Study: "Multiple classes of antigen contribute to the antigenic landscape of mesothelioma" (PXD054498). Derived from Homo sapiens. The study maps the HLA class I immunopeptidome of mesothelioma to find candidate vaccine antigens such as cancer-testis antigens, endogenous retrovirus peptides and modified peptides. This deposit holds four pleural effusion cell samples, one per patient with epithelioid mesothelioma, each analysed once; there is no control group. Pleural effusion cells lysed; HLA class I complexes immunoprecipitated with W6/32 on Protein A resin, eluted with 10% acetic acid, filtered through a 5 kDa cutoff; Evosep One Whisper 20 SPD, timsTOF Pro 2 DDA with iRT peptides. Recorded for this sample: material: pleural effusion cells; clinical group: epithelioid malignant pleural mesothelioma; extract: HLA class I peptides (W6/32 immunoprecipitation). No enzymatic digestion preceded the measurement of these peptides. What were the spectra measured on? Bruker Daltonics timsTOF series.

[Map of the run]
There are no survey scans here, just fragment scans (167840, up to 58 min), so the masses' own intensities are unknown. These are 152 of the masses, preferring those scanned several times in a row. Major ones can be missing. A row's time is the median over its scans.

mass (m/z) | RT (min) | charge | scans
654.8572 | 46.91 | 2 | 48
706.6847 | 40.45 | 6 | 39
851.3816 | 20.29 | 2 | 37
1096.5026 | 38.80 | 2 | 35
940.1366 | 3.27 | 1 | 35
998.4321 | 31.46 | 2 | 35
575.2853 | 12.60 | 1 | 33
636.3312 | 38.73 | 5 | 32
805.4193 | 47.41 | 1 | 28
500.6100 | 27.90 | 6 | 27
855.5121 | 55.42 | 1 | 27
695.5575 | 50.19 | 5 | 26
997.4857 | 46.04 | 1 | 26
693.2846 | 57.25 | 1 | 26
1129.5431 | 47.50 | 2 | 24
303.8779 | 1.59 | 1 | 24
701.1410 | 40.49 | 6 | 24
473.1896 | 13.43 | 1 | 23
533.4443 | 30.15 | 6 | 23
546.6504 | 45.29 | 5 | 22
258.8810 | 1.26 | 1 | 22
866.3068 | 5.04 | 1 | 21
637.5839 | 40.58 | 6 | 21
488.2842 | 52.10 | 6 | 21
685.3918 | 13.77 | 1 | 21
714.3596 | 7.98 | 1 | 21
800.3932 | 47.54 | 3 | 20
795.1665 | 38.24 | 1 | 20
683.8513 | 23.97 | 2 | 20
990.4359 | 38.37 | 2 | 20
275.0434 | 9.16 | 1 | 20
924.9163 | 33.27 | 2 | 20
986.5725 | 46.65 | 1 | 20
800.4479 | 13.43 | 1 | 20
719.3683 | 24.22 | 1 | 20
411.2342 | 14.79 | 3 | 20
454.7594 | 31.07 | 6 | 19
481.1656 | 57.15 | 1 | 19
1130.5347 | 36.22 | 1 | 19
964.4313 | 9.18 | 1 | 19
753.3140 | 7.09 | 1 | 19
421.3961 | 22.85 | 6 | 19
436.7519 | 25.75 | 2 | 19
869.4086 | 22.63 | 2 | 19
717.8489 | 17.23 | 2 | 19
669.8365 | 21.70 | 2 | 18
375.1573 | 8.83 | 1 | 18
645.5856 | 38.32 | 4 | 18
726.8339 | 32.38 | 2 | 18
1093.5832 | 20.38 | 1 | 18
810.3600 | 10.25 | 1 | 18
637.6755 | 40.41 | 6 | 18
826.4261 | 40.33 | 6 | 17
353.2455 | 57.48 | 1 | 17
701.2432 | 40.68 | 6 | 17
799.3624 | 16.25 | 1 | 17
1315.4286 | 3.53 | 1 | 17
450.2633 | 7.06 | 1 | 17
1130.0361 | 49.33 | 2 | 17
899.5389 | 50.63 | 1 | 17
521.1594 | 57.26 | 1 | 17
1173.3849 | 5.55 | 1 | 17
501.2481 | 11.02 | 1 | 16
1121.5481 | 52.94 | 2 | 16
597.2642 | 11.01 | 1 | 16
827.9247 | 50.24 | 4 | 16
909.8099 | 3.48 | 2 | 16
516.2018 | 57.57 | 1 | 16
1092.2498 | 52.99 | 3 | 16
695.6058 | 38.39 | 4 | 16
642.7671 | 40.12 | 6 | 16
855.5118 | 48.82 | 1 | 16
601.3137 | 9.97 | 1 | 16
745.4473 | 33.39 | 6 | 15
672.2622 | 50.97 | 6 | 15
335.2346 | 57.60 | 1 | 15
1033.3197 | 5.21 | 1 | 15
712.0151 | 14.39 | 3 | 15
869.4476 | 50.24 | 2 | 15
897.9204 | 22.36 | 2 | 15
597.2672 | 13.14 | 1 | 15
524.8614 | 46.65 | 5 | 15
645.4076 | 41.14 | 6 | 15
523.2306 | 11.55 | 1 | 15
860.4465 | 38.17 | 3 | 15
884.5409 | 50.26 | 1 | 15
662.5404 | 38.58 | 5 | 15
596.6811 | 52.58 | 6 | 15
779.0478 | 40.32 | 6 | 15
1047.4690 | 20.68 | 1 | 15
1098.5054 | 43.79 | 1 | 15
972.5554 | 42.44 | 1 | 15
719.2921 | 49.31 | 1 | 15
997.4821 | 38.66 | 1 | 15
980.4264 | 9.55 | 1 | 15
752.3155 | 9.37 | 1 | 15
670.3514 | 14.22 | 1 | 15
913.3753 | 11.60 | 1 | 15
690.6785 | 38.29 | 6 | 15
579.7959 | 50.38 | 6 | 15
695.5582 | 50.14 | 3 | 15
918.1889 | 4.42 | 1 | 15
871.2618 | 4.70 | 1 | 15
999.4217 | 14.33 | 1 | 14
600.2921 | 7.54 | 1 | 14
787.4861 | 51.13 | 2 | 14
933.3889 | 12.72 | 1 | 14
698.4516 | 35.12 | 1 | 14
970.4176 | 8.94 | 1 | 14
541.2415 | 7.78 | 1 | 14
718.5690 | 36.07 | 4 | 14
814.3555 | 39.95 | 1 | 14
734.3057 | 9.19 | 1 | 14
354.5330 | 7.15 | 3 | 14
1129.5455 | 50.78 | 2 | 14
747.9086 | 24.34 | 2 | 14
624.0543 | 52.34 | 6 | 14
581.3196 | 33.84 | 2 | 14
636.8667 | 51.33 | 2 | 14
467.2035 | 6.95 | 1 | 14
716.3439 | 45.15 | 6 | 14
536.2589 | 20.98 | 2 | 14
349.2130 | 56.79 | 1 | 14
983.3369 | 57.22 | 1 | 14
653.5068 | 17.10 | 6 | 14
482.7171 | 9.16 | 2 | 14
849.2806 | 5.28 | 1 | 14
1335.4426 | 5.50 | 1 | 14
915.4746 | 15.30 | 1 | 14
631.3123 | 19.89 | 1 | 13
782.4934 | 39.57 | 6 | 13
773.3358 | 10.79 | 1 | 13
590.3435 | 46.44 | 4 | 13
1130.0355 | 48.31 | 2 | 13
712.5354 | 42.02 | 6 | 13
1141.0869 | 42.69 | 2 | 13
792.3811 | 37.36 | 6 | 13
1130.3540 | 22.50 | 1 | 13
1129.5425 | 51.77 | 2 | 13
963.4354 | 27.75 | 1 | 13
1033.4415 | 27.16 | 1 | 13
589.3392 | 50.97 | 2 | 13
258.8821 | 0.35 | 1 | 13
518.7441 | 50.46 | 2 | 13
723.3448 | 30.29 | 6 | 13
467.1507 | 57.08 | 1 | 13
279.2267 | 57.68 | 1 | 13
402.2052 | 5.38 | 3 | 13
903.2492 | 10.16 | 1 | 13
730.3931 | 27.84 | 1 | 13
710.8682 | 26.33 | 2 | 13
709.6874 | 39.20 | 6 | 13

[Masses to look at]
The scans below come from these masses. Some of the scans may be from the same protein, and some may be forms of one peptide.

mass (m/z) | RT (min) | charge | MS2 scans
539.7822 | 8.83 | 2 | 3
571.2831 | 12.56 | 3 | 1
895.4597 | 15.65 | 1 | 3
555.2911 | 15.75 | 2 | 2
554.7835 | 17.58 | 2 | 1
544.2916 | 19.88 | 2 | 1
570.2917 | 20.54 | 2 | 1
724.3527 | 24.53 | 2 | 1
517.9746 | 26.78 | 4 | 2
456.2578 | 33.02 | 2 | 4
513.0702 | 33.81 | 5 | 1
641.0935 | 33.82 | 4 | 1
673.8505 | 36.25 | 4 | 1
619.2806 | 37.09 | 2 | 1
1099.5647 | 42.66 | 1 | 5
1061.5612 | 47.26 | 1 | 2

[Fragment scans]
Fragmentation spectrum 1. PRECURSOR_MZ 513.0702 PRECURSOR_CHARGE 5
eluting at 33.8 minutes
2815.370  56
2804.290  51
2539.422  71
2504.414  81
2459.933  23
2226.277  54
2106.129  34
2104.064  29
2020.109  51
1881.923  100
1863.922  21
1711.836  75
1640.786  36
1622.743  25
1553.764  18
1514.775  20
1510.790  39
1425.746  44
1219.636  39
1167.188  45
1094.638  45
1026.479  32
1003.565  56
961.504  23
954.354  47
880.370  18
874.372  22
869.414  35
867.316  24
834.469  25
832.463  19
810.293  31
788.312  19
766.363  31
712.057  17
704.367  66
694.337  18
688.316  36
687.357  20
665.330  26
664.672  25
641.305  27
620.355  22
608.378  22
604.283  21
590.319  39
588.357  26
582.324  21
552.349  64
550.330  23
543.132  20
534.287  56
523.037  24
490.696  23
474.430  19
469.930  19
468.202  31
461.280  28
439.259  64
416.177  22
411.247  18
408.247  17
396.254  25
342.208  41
Best match: KVNPIQGLASKWDYEKNEWKK
Confidence in the match: 0.99
Source protein: Cytochrome c oxidase subunit 4 isoform 1, mitochondrial (COX4I1, P13073)
Peak annotations: 342.208 [b(3)] | 439.259 [b(4)] | 461.280 [y(3)] | 534.287 [b(14)+++] | 552.349 [b(5)] | 590.319 [y(4)] | 687.357 [y(5)-NH3] | 704.367 [y(5)] | 832.463 [y(6)] | 961.504 [y(7)] | 1553.764 [y(11)] | 1622.743 [y(12)-H2O] | 1640.786 [y(12)] | 1711.836 [y(13)] | 1863.922 [y(15)-H2O] | 1881.923 [y(15)]

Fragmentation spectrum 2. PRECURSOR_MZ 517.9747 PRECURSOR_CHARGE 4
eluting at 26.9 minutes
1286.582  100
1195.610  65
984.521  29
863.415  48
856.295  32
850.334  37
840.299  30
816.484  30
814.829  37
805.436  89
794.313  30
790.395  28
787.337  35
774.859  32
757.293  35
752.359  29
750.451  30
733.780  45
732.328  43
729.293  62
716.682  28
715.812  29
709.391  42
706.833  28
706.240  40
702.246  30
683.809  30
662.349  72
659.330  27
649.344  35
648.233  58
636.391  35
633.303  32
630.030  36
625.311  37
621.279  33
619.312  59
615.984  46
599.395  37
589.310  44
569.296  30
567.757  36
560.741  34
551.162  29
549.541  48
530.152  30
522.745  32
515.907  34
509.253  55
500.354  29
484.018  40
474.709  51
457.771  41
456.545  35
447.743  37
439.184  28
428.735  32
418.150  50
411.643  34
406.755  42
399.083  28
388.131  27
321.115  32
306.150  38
Best match: no peptide assigned

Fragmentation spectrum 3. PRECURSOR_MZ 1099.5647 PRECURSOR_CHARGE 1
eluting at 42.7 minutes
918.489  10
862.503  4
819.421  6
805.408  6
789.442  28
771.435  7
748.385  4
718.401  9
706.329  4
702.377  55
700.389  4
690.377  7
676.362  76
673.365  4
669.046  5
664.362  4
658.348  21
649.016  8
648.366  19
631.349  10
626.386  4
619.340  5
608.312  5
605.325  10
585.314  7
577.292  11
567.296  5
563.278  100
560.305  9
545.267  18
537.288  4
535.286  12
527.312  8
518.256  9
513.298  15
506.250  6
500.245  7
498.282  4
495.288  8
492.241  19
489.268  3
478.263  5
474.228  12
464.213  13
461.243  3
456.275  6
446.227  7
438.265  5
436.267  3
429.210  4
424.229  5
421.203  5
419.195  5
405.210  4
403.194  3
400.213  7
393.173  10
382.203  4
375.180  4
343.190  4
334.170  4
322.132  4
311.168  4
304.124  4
Best match: AVYSAAILEY
Confidence in the match: 0.99
Source protein: Histone H2A.Z (H2AZ1, P0C0S5) (or a close relative)
Peak annotations: 304.124 [int(YSA-H2O)] | 322.132 [int(YSA)] | 334.170 [b(3)] | 343.190 [int(SAAI)] | 393.173 [int(YSAA)] | 421.203 [b(4)] | 474.228 [b(5)-H2O] | 492.241 [b(5)] | 535.286 [a(6)] | 537.288 [y(4)] | 545.267 [b(6)-H2O] | 563.278 [b(6)] | 648.366 [a(7)] | 658.348 [b(7)-H2O] | 676.362 [b(7)] | 748.385 [y(7)-H2O] | 771.435 [b(8)-H2O] | 789.442 [b(8)] | 918.489 [b(9)]

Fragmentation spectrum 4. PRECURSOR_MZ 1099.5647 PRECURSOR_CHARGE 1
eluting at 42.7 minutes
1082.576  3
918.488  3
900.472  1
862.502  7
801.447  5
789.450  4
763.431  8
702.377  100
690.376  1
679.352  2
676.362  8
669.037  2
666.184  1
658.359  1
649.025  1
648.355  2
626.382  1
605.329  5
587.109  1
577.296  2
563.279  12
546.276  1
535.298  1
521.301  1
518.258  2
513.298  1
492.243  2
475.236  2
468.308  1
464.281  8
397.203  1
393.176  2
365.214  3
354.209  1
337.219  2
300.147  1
The same precursor as scan 3 and at about the same time. The peaks in common include scan 3's b(5), b(6), b(7), b(8) and b(9).
Best match: AVYSAAILEY
Confidence in the match: 0.99
Source protein: Histone H2A.Z (H2AZ1, P0C0S5) (or a close relative)
Peak annotations: 492.243 [b(5)] | 563.279 [b(6)] | 676.362 [b(7)] | 789.450 [b(8)] | 900.472 [b(9)-H2O] | 918.488 [b(9)]

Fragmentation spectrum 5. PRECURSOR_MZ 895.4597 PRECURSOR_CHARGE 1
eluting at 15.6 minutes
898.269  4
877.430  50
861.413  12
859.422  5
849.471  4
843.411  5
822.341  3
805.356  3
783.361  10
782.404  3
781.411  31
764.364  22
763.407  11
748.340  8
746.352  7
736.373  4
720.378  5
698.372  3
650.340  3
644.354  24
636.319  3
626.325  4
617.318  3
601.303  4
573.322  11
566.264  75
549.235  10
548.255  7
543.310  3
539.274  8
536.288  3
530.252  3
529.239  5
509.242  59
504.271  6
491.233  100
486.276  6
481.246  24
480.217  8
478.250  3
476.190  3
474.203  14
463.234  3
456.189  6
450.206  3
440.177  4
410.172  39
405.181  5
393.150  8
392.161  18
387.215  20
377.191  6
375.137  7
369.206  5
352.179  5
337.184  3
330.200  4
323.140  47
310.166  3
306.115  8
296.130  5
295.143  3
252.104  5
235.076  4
Best match: NHASVGPTL
Confidence in the match: 0.99
Source protein: Olfactomedin-like protein 2B (OLFML2B, Q68BL8)
Peak annotations: 252.104 [b(2)] | 295.143 [a(3)] | 296.130 [int(HAS)] | 323.140 [b(3)] | 330.200 [y(3)] | 369.206 [y(4)-H2O] | 387.215 [y(4)] | 392.161 [b(4)-H2O] | 393.150 [b(4)-NH3] | 410.172 [b(4)] | 481.246 [a(5)] | 486.276 [y(5)] | 491.233 [b(5)-H2O] | 509.242 [b(5)] | 548.255 [b(6)-H2O] | 549.235 [b(6)-NH3] | 566.264 [b(6)] | 573.322 [y(6)] | 626.325 [y(7)-H2O] | 644.354 [y(7)] | 736.373 [a(8)] | 746.352 [b(8)-H2O] | 763.407 [y(8)-H2O] | 764.364 [b(8)] | 781.411 [y(8)] | 782.404 [y(8) 13C] | 877.430 [p-H2O]

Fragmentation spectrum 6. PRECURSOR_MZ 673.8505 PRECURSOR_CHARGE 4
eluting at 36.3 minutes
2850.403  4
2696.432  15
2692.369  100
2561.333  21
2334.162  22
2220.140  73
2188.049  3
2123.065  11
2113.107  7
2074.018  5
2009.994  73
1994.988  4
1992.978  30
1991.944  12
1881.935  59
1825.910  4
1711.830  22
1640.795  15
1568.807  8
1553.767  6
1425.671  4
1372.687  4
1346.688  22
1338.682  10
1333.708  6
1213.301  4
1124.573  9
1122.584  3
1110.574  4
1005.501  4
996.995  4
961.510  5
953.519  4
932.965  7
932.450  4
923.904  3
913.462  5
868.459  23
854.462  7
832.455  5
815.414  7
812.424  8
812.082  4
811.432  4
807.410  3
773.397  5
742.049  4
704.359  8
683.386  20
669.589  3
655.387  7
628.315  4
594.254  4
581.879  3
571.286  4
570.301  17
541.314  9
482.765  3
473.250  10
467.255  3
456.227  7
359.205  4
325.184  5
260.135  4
Compared with scan 1, the neutral mass is about 131.06 Da heavier. The peaks in common include scan 1's y(5), y(6), y(7), y(11), y(12), y(13) and y(15).
Best match: MKVNPIQGLASKWDYEKNEWKK
Confidence in the match: 0.99
Source protein: Cytochrome c oxidase subunit 4 isoform 1, mitochondrial (COX4I1, P13073)
Peak annotations: 260.135 [b(2)] | 325.184 [int(NPI)] | 359.205 [b(3)] | 456.227 [b(4)-NH3] | 473.250 [b(4)] | 482.765 [b(9)-NH3++] | 570.301 [b(5)] | 571.286 [y(13)+++] | 655.387 [a(6)] | 669.589 [p-NH3++++] | 683.386 [b(6)] | 704.359 [y(5)] | 811.432 [b(7)] | 815.414 [y(6)-NH3] | 832.455 [y(6)] | 854.462 [y(21)+++] | 868.459 [b(8)] | 932.450 [y(15)-H2O++] | 932.965 [y(15)-NH3++] | 961.510 [y(7)] | 996.995 [y(16)-NH3++] | 1005.501 [y(16)++] | 1110.574 [y(18)++] | 1122.584 [b(11)-NH3] | 1124.573 [y(8)] | 1346.688 [p++] | 1425.671 [y(10)] | 1553.767 [y(11)] | 1568.807 [b(14)] | 1640.795 [y(12)] | 1711.830 [y(13)] | 1881.935 [y(15)] | 1991.944 [y(16)-H2O] | 1992.978 [y(16)-NH3] | 2009.994 [y(16)] | 2123.065 [y(17)] | 2220.140 [y(18)] | 2334.162 [y(19)] | 2561.333 [y(21)] | 2692.369 [p]

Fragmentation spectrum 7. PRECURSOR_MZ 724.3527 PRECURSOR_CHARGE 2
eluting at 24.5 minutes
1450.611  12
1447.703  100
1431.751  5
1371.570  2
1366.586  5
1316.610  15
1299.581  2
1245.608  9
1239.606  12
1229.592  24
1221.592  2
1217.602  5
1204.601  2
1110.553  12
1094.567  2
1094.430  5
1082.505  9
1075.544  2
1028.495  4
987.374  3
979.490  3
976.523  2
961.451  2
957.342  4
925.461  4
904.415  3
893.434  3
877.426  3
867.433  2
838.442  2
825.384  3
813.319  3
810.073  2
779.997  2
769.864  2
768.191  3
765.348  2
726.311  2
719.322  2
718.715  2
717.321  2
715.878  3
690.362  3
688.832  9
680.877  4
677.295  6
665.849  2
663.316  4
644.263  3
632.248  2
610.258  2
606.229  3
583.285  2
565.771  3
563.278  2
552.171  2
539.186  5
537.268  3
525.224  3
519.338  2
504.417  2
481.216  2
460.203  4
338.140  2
Best match: AHESVVKSEDFSL
Confidence in the match: 0.99
Source protein: Cytochrome c oxidase subunit 4 isoform 1, mitochondrial (COX4I1, P13073)
Peak annotations: 338.140 [b(3)] | 460.203 [int(KSED)] | 481.216 [y(4)] | 610.258 [y(5)] | 688.832 [y(12)++] | 825.384 [y(7)] | 838.442 [b(8)] | 1082.505 [b(10)] | 1110.553 [y(10)] | 1221.592 [y(11)-H2O] | 1229.592 [b(11)] | 1239.606 [y(11)] | 1299.581 [b(12)-NH3] | 1316.610 [b(12)] | 1447.703 [p]

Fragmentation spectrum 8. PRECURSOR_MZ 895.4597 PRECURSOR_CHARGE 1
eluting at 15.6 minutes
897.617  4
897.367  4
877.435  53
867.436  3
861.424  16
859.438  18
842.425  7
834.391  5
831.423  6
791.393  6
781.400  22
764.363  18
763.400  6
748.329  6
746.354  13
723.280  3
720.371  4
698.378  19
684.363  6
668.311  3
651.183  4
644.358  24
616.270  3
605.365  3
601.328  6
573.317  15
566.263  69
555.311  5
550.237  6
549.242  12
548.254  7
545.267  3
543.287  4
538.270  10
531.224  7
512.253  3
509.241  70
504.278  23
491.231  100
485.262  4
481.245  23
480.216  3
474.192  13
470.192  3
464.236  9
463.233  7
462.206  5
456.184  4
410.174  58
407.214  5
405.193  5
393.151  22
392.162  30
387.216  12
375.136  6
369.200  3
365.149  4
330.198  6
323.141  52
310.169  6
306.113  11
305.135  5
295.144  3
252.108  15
The same precursor as scan 5 and at about the same time. Recurring here: scan 5's b(5), b(6), b(8), y(3), y(4), y(6), y(7) and y(8).
Best match: NHASVGPTL
Confidence in the match: 0.99
Source protein: Olfactomedin-like protein 2B (OLFML2B, Q68BL8)
Peak annotations: 252.108 [b(2)] | 295.144 [a(3)] | 323.141 [b(3)] | 330.198 [y(3)] | 369.200 [y(4)-H2O] | 387.216 [y(4)] | 392.162 [b(4)-H2O] | 393.151 [b(4)-NH3] | 410.174 [b(4)] | 481.245 [a(5)] | 491.231 [b(5)-H2O] | 509.241 [b(5)] | 538.270 [a(6)] | 548.254 [b(6)-H2O] | 549.242 [b(6)-NH3] | 550.237 [b(6)-NH3 13C] | 555.311 [y(6)-H2O] | 566.263 [b(6)] | 573.317 [y(6)] | 644.358 [y(7)] | 746.354 [b(8)-H2O] | 763.400 [y(8)-H2O] | 764.363 [b(8)] | 781.400 [y(8)] | 877.435 [p-H2O]

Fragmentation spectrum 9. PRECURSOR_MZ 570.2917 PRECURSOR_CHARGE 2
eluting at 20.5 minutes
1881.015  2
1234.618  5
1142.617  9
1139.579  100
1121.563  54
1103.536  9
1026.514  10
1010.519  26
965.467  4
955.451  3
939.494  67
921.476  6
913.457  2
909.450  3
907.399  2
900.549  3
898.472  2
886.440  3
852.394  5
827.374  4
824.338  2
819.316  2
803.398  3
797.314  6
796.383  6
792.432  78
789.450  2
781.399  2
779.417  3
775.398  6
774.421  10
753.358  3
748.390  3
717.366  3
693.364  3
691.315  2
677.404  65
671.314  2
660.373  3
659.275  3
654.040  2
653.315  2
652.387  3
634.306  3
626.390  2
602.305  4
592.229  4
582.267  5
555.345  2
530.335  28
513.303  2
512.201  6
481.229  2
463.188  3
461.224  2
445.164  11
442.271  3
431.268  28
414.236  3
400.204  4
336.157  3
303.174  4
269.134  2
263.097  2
Best match: EAFDFVKQR
Confidence in the match: 0.99
Source protein: Dual specificity protein phosphatase 2 (DUSP2, Q05923)
Peak annotations: 263.097 [int(FD)] | 303.174 [y(2)] | 414.236 [y(3)-NH3] | 431.268 [y(3)] | 445.164 [b(4)-H2O] | 513.303 [y(4)-NH3] | 530.335 [y(4)] | 592.229 [b(5)-H2O] | 660.373 [y(5)-NH3] | 677.404 [y(5)] | 774.421 [y(6)-H2O] | 775.398 [y(6)-NH3] | 792.432 [y(6)] | 921.476 [y(7)-H2O] | 939.494 [y(7)] | 965.467 [b(8)] | 1010.519 [y(8)] | 1139.579 [p]

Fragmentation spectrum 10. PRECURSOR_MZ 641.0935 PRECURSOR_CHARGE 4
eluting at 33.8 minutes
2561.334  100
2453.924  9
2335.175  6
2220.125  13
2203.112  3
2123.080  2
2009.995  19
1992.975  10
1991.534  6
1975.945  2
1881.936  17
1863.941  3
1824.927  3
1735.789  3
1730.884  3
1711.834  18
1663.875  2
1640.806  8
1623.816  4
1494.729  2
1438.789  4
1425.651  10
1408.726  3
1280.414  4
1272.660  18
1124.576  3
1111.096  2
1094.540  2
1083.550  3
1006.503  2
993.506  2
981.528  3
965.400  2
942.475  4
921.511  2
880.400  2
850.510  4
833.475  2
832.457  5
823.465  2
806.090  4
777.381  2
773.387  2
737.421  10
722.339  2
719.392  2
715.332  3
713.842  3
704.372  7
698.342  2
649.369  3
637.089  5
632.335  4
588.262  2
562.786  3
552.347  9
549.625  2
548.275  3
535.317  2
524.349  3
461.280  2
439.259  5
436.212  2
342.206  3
The same neutral mass as scan 1, at another charge and at about the same time. Recurring here: that scan's b(4), b(5), y(3), y(5), y(6), y(12), y(13) and y(15).
Best match: KVNPIQGLASKWDYEKNEWKK
Confidence in the match: 0.99
Source protein: Cytochrome c oxidase subunit 4 isoform 1, mitochondrial (COX4I1, P13073)
Peak annotations: 342.206 [b(3)] | 439.259 [b(4)] | 461.280 [y(3)] | 524.349 [a(5)] | 535.317 [b(5)-NH3] | 552.347 [b(5)] | 562.786 [y(8)++] | 704.372 [y(5)] | 719.392 [b(13)++] | 737.421 [b(7)] | 777.381 [y(11)++] | 832.457 [y(6)] | 833.475 [b(8)-NH3] | 850.510 [b(8)] | 1124.576 [y(8)] | 1425.651 [y(10)] | 1623.816 [y(12)-NH3] | 1640.806 [y(12)] | 1711.834 [y(13)] | 1824.927 [y(14)] | 1863.941 [y(15)-H2O] | 1881.936 [y(15)] | 1992.975 [y(16)-NH3] | 2009.995 [y(16)] | 2123.080 [y(17)] | 2203.112 [y(18)-NH3] | 2220.125 [y(18)] | 2561.334 [p]

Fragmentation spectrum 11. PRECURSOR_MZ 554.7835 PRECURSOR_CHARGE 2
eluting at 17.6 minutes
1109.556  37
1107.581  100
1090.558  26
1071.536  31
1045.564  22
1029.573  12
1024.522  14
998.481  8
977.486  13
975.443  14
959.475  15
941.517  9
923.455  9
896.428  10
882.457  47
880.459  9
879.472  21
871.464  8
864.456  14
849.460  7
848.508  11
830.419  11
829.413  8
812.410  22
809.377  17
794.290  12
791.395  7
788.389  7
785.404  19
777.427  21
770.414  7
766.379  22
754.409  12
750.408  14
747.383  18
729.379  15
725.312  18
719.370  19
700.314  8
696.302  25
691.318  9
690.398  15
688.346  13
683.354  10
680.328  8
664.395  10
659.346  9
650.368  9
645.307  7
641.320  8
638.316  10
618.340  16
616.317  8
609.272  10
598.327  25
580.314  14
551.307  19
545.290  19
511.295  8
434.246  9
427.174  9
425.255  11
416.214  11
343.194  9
Best match: no peptide assigned

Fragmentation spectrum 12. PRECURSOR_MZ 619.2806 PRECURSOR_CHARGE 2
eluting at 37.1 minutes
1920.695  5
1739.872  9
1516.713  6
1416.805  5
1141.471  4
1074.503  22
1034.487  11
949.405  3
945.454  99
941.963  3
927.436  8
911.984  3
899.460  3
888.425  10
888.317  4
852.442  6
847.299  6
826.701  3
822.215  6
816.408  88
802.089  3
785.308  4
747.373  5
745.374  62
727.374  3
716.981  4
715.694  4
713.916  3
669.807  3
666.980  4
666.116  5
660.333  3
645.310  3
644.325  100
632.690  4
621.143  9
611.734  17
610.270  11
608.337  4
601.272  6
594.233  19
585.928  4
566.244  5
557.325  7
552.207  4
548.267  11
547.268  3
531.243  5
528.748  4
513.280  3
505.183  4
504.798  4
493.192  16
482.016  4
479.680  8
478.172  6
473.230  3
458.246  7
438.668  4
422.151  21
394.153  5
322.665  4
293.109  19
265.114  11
Best match: YEEATPWRW
Confidence in the match: 0.99
Source protein: Olfactomedin-like protein 2B (OLFML2B, Q68BL8)
Peak annotations: 265.114 [a(2)] | 293.109 [b(2)] | 322.665 [y(4)++] | 394.153 [a(3)] | 422.151 [b(3)] | 473.230 [y(7)++] | 493.192 [b(4)] | 528.748 [y(8)-H2O++] | 547.268 [y(3)] | 566.244 [a(5)] | 594.233 [b(5)] | 610.270 [p-H2O++] | 644.325 [y(4)] | 727.374 [y(5)-H2O] | 745.374 [y(5)] | 816.408 [y(6)] | 927.436 [y(7)-H2O] | 945.454 [y(7)] | 1074.503 [y(8)]

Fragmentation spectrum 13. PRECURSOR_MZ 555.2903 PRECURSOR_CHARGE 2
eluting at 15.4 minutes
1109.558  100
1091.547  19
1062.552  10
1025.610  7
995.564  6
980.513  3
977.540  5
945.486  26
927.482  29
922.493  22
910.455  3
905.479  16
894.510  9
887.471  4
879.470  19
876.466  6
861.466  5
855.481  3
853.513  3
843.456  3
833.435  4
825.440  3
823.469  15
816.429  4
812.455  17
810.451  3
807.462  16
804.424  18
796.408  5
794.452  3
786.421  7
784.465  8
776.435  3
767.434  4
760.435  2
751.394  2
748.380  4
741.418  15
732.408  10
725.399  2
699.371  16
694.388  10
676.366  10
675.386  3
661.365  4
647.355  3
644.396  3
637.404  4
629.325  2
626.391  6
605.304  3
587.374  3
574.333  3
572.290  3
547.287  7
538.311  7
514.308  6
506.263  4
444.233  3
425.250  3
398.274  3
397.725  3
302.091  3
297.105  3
Best match: ETFARAKTW
Confidence in the match: 0.99
Source protein: Ras-related protein Rab-5B (RAB5B, P61020)
Peak annotations: 444.233 [b(8)-H2O++] | 605.304 [b(5)] | 661.365 [y(5)] | 732.408 [y(6)] | 776.435 [a(7)] | 786.421 [b(7)-H2O] | 804.424 [b(7)] | 861.466 [y(7)-H2O] | 879.470 [y(7)] | 887.471 [b(8)-H2O] | 905.479 [b(8)] | 980.513 [y(8)] | 1109.558 [p]
Further peaks fit a co-eluting peptide: GEDIRKLDY, 2+, precursor 554.78. Ions: 297.105 [y(2)] | 302.091 [b(3)] | 694.388 [y(5)] | 699.371 [b(6)] | 807.462 [y(6)] | 812.455 [b(7)] | 922.493 [y(7)] | 927.482 [b(8)]

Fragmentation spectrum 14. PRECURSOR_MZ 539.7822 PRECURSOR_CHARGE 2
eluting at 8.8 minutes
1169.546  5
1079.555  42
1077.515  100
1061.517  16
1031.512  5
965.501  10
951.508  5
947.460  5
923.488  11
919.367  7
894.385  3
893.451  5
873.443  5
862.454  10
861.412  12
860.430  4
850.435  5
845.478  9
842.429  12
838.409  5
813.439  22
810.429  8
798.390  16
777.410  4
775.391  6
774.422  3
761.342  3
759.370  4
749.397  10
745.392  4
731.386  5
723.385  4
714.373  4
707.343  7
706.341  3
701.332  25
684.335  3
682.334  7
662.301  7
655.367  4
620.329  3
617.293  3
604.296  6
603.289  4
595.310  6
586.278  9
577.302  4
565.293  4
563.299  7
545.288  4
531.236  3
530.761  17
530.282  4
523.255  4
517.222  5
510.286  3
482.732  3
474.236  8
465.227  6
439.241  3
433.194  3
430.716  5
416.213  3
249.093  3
Best match: HQHLSKESL
Confidence in the match: 0.99
Source protein: Chromodomain-helicase-DNA-binding protein 5 (CHD5, Q8TDI0) (or a close relative)
Peak annotations: 249.093 [b(2)-NH3] | 430.716 [b(7)++] | 465.227 [b(8)-H2O++] | 474.236 [b(8)++] | 545.288 [y(5)-H2O] | 563.299 [y(5)] | 603.289 [b(5)] | 731.386 [b(6)] | 813.439 [y(7)] | 842.429 [b(7)-H2O] | 860.430 [b(7)] | 923.488 [y(8)-H2O] | 947.460 [b(8)]

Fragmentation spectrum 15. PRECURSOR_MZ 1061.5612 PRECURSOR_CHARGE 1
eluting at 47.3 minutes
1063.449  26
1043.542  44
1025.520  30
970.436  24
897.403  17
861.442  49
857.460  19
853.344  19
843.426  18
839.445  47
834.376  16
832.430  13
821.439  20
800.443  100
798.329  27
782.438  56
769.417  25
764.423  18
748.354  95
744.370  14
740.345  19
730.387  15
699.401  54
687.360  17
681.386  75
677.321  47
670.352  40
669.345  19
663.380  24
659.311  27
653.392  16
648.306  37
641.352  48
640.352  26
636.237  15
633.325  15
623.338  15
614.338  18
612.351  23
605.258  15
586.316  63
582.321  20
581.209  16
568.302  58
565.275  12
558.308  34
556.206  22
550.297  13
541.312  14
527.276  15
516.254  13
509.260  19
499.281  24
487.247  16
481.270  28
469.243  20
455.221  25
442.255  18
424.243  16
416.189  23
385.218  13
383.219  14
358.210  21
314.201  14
Best match: SIIAGGSLTGW
Confidence in the match: 0.99
Source protein: Ral GTPase-activating protein subunit alpha-2 (RALGAPA2, Q2PPJ7)
Peak annotations: 314.201 [b(3)] | 424.243 [b(5)-H2O] | 442.255 [b(5)] | 481.270 [b(6)-H2O] | 499.281 [b(6)] | 568.302 [b(7)-H2O] | 586.316 [b(7)] | 659.311 [y(7)-H2O] | 677.321 [y(7)] | 681.386 [b(8)-H2O] | 699.401 [b(8)] | 748.354 [y(8)] | 782.438 [b(9)-H2O] | 800.443 [b(9)] | 839.445 [b(10)-H2O] | 843.426 [y(9)-H2O] | 857.460 [b(10)] | 861.442 [y(9)] | 1043.542 [p-H2O]

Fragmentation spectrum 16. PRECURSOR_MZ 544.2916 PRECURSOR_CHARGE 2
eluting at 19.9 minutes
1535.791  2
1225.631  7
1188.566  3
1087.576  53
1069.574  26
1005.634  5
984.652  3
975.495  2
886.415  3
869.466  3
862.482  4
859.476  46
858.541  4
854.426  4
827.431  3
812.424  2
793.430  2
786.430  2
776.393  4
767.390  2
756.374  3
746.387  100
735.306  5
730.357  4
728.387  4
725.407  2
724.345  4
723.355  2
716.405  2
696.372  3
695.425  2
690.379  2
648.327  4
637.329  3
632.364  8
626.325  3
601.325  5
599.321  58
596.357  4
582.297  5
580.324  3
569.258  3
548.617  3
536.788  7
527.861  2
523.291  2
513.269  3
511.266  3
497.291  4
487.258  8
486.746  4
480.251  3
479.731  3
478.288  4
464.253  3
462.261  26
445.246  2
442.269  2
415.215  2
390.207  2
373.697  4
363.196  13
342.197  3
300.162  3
Best match: EVIFHVSTR
Confidence in the match: 0.99
Source protein: Ral GTPase-activating protein subunit alpha-2 (RALGAPA2, Q2PPJ7) (or a close relative)
Peak annotations: 300.162 [y(5)++] | 342.197 [b(3)] | 363.196 [y(3)] | 373.697 [y(6)++] | 462.261 [y(4)] | 582.297 [y(5)-NH3] | 599.321 [y(5)] | 626.325 [b(5)] | 728.387 [y(6)-H2O] | 746.387 [y(6)] | 812.424 [b(7)] | 859.476 [y(7)] | 1087.576 [p]

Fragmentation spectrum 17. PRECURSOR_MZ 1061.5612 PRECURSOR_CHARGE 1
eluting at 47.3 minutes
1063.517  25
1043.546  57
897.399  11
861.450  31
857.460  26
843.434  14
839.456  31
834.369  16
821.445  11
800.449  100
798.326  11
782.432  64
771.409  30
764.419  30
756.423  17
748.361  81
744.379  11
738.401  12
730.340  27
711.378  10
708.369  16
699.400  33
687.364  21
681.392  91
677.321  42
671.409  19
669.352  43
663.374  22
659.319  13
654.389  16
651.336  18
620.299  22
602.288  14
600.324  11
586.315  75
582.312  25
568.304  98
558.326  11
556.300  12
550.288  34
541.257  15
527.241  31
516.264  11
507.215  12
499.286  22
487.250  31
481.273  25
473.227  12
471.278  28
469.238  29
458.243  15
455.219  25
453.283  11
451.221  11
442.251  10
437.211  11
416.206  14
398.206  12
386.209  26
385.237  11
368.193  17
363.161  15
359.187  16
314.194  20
The same precursor as scan 15 and at about the same time. Recurring here: scan 15's b(6), b(7), b(8), b(9), b(10), y(7), y(8) and y(9).
Best match: SIIAGGSLTGW
Confidence in the match: 0.99
Source protein: Ral GTPase-activating protein subunit alpha-2 (RALGAPA2, Q2PPJ7)
Peak annotations: 359.187 [int(GSLT)] | 363.161 [y(3)] | 385.237 [b(4)] | 442.251 [b(5)] | 458.243 [y(4)-H2O] | 481.273 [b(6)-H2O] | 499.286 [b(6)] | 558.326 [a(7)] | 568.304 [b(7)-H2O] | 586.315 [b(7)] | 602.288 [y(6)-H2O] | 620.299 [y(6)] | 659.319 [y(7)-H2O] | 671.409 [a(8)] | 677.321 [y(7)] | 681.392 [b(8)-H2O] | 699.400 [b(8)] | 730.340 [y(8)-H2O] | 748.361 [y(8)] | 782.432 [b(9)-H2O] | 800.449 [b(9)] | 839.456 [b(10)-H2O] | 843.434 [y(9)-H2O] | 857.460 [b(10)] | 861.450 [y(9)] | 1043.546 [p-H2O]

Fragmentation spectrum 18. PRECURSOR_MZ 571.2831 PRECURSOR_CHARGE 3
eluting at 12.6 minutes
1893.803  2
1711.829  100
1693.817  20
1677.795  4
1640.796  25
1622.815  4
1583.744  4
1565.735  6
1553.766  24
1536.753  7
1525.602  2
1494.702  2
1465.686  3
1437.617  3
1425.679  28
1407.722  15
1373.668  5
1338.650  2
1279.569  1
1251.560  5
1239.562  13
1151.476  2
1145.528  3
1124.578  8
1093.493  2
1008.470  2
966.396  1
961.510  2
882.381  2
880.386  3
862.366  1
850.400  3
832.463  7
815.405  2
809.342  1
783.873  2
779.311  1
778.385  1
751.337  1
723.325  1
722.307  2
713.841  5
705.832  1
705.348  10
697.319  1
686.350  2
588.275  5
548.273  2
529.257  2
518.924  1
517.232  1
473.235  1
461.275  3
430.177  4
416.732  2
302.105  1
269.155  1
Against scan 1, this peptide measures about 849.49 Da lighter. The peaks in common include that scan's y(3), y(6), y(7), y(11) and y(12).
Best match: ASKWDYEKNEWKK
Confidence in the match: 0.99
Source protein: Cytochrome c oxidase subunit 4 isoform 1, mitochondrial (COX4I1, P13073)
Peak annotations: 269.155 [b(3)-H2O] | 416.732 [y(6)++] | 461.275 [y(3)] | 473.235 [b(4)] | 517.232 [int(SKWD)] | 588.275 [b(5)] | 686.350 [y(5)-H2O] | 751.337 [b(6)] | 832.463 [y(6)] | 862.366 [b(7)-H2O] | 880.386 [b(7)] | 961.510 [y(7)] | 1008.470 [b(8)] | 1124.578 [y(8)] | 1239.562 [y(9)] | 1251.560 [b(10)] | 1425.679 [y(10)] | 1437.617 [b(11)] | 1536.753 [y(11)-NH3] | 1553.766 [y(11)] | 1565.735 [b(12)] | 1622.815 [y(12)-H2O] | 1640.796 [y(12)] | 1711.829 [p]

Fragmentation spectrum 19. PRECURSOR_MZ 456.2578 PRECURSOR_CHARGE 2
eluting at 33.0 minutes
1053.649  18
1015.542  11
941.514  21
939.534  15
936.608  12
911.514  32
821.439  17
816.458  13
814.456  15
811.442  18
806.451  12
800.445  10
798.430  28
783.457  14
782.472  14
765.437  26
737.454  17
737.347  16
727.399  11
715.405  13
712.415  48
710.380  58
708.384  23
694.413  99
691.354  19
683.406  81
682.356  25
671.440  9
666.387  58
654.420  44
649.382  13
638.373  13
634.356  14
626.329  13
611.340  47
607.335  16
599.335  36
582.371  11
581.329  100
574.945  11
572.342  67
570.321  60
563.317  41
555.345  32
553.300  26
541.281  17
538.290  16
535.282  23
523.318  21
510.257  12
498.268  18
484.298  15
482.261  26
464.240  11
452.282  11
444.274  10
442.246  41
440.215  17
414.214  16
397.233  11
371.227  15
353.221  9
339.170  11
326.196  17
Best match: LPAAEALVQ
Confidence in the match: 0.90
Peak annotations: 353.221 [b(4)] | 464.240 [b(5)-H2O] | 482.261 [b(5)] | 535.282 [b(6)-H2O] | 541.281 [y(5)-H2O] | 553.300 [b(6)] | 666.387 [b(7)] | 737.454 [a(8)] | 765.437 [b(8)] | 798.430 [y(8)] | 911.514 [p]

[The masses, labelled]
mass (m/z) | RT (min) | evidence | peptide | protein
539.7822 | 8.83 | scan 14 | HQHLSKESL | CHD5 (or a close relative)
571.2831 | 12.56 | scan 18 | ASKWDYEKNEWKK | COX4I1
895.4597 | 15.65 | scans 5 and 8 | NHASVGPTL | OLFML2B
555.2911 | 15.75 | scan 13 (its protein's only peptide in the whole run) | ETFARAKTW | RAB5B (rests on one peptide)
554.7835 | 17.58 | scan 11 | unknown | -
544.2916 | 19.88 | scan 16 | EVIFHVSTR | RALGAPA2 (or a close relative)
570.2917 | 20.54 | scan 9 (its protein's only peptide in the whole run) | EAFDFVKQR | DUSP2 (rests on one peptide)
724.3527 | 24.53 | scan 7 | AHESVVKSEDFSL | COX4I1
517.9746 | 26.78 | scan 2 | unknown | -
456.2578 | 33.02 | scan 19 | LPAAEALVQ | -
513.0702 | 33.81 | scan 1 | KVNPIQGLASKWDYEKNEWKK | COX4I1
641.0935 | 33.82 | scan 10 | KVNPIQGLASKWDYEKNEWKK | COX4I1
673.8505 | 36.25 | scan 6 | MKVNPIQGLASKWDYEKNEWKK | COX4I1
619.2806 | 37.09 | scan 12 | YEEATPWRW | OLFML2B
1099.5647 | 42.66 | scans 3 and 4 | AVYSAAILEY | H2AZ1 (or a close relative)
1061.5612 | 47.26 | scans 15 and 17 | SIIAGGSLTGW | RALGAPA2

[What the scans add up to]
- Scans 1, 6, 7, 10 and 18: 4 peptides of Cytochrome c oxidase subunit 4 isoform 1, mitochondrial (COX4I1, P13073). These scans cover residues 23-35 and 148-169 of its 169 residues.
- Scans 5, 8 and 12: 2 peptides of Olfactomedin-like protein 2B (OLFML2B, Q68BL8). These scans cover residues 387-395 and 606-614 of its 750 residues.
- Scans 15, 16 and 17: 2 peptides of Ral GTPase-activating protein subunit alpha-2 (RALGAPA2, Q2PPJ7). These scans cover residues 913-923 and 1716-1724 of its 1873 residues. 1 of the peptides could also come from a close relative.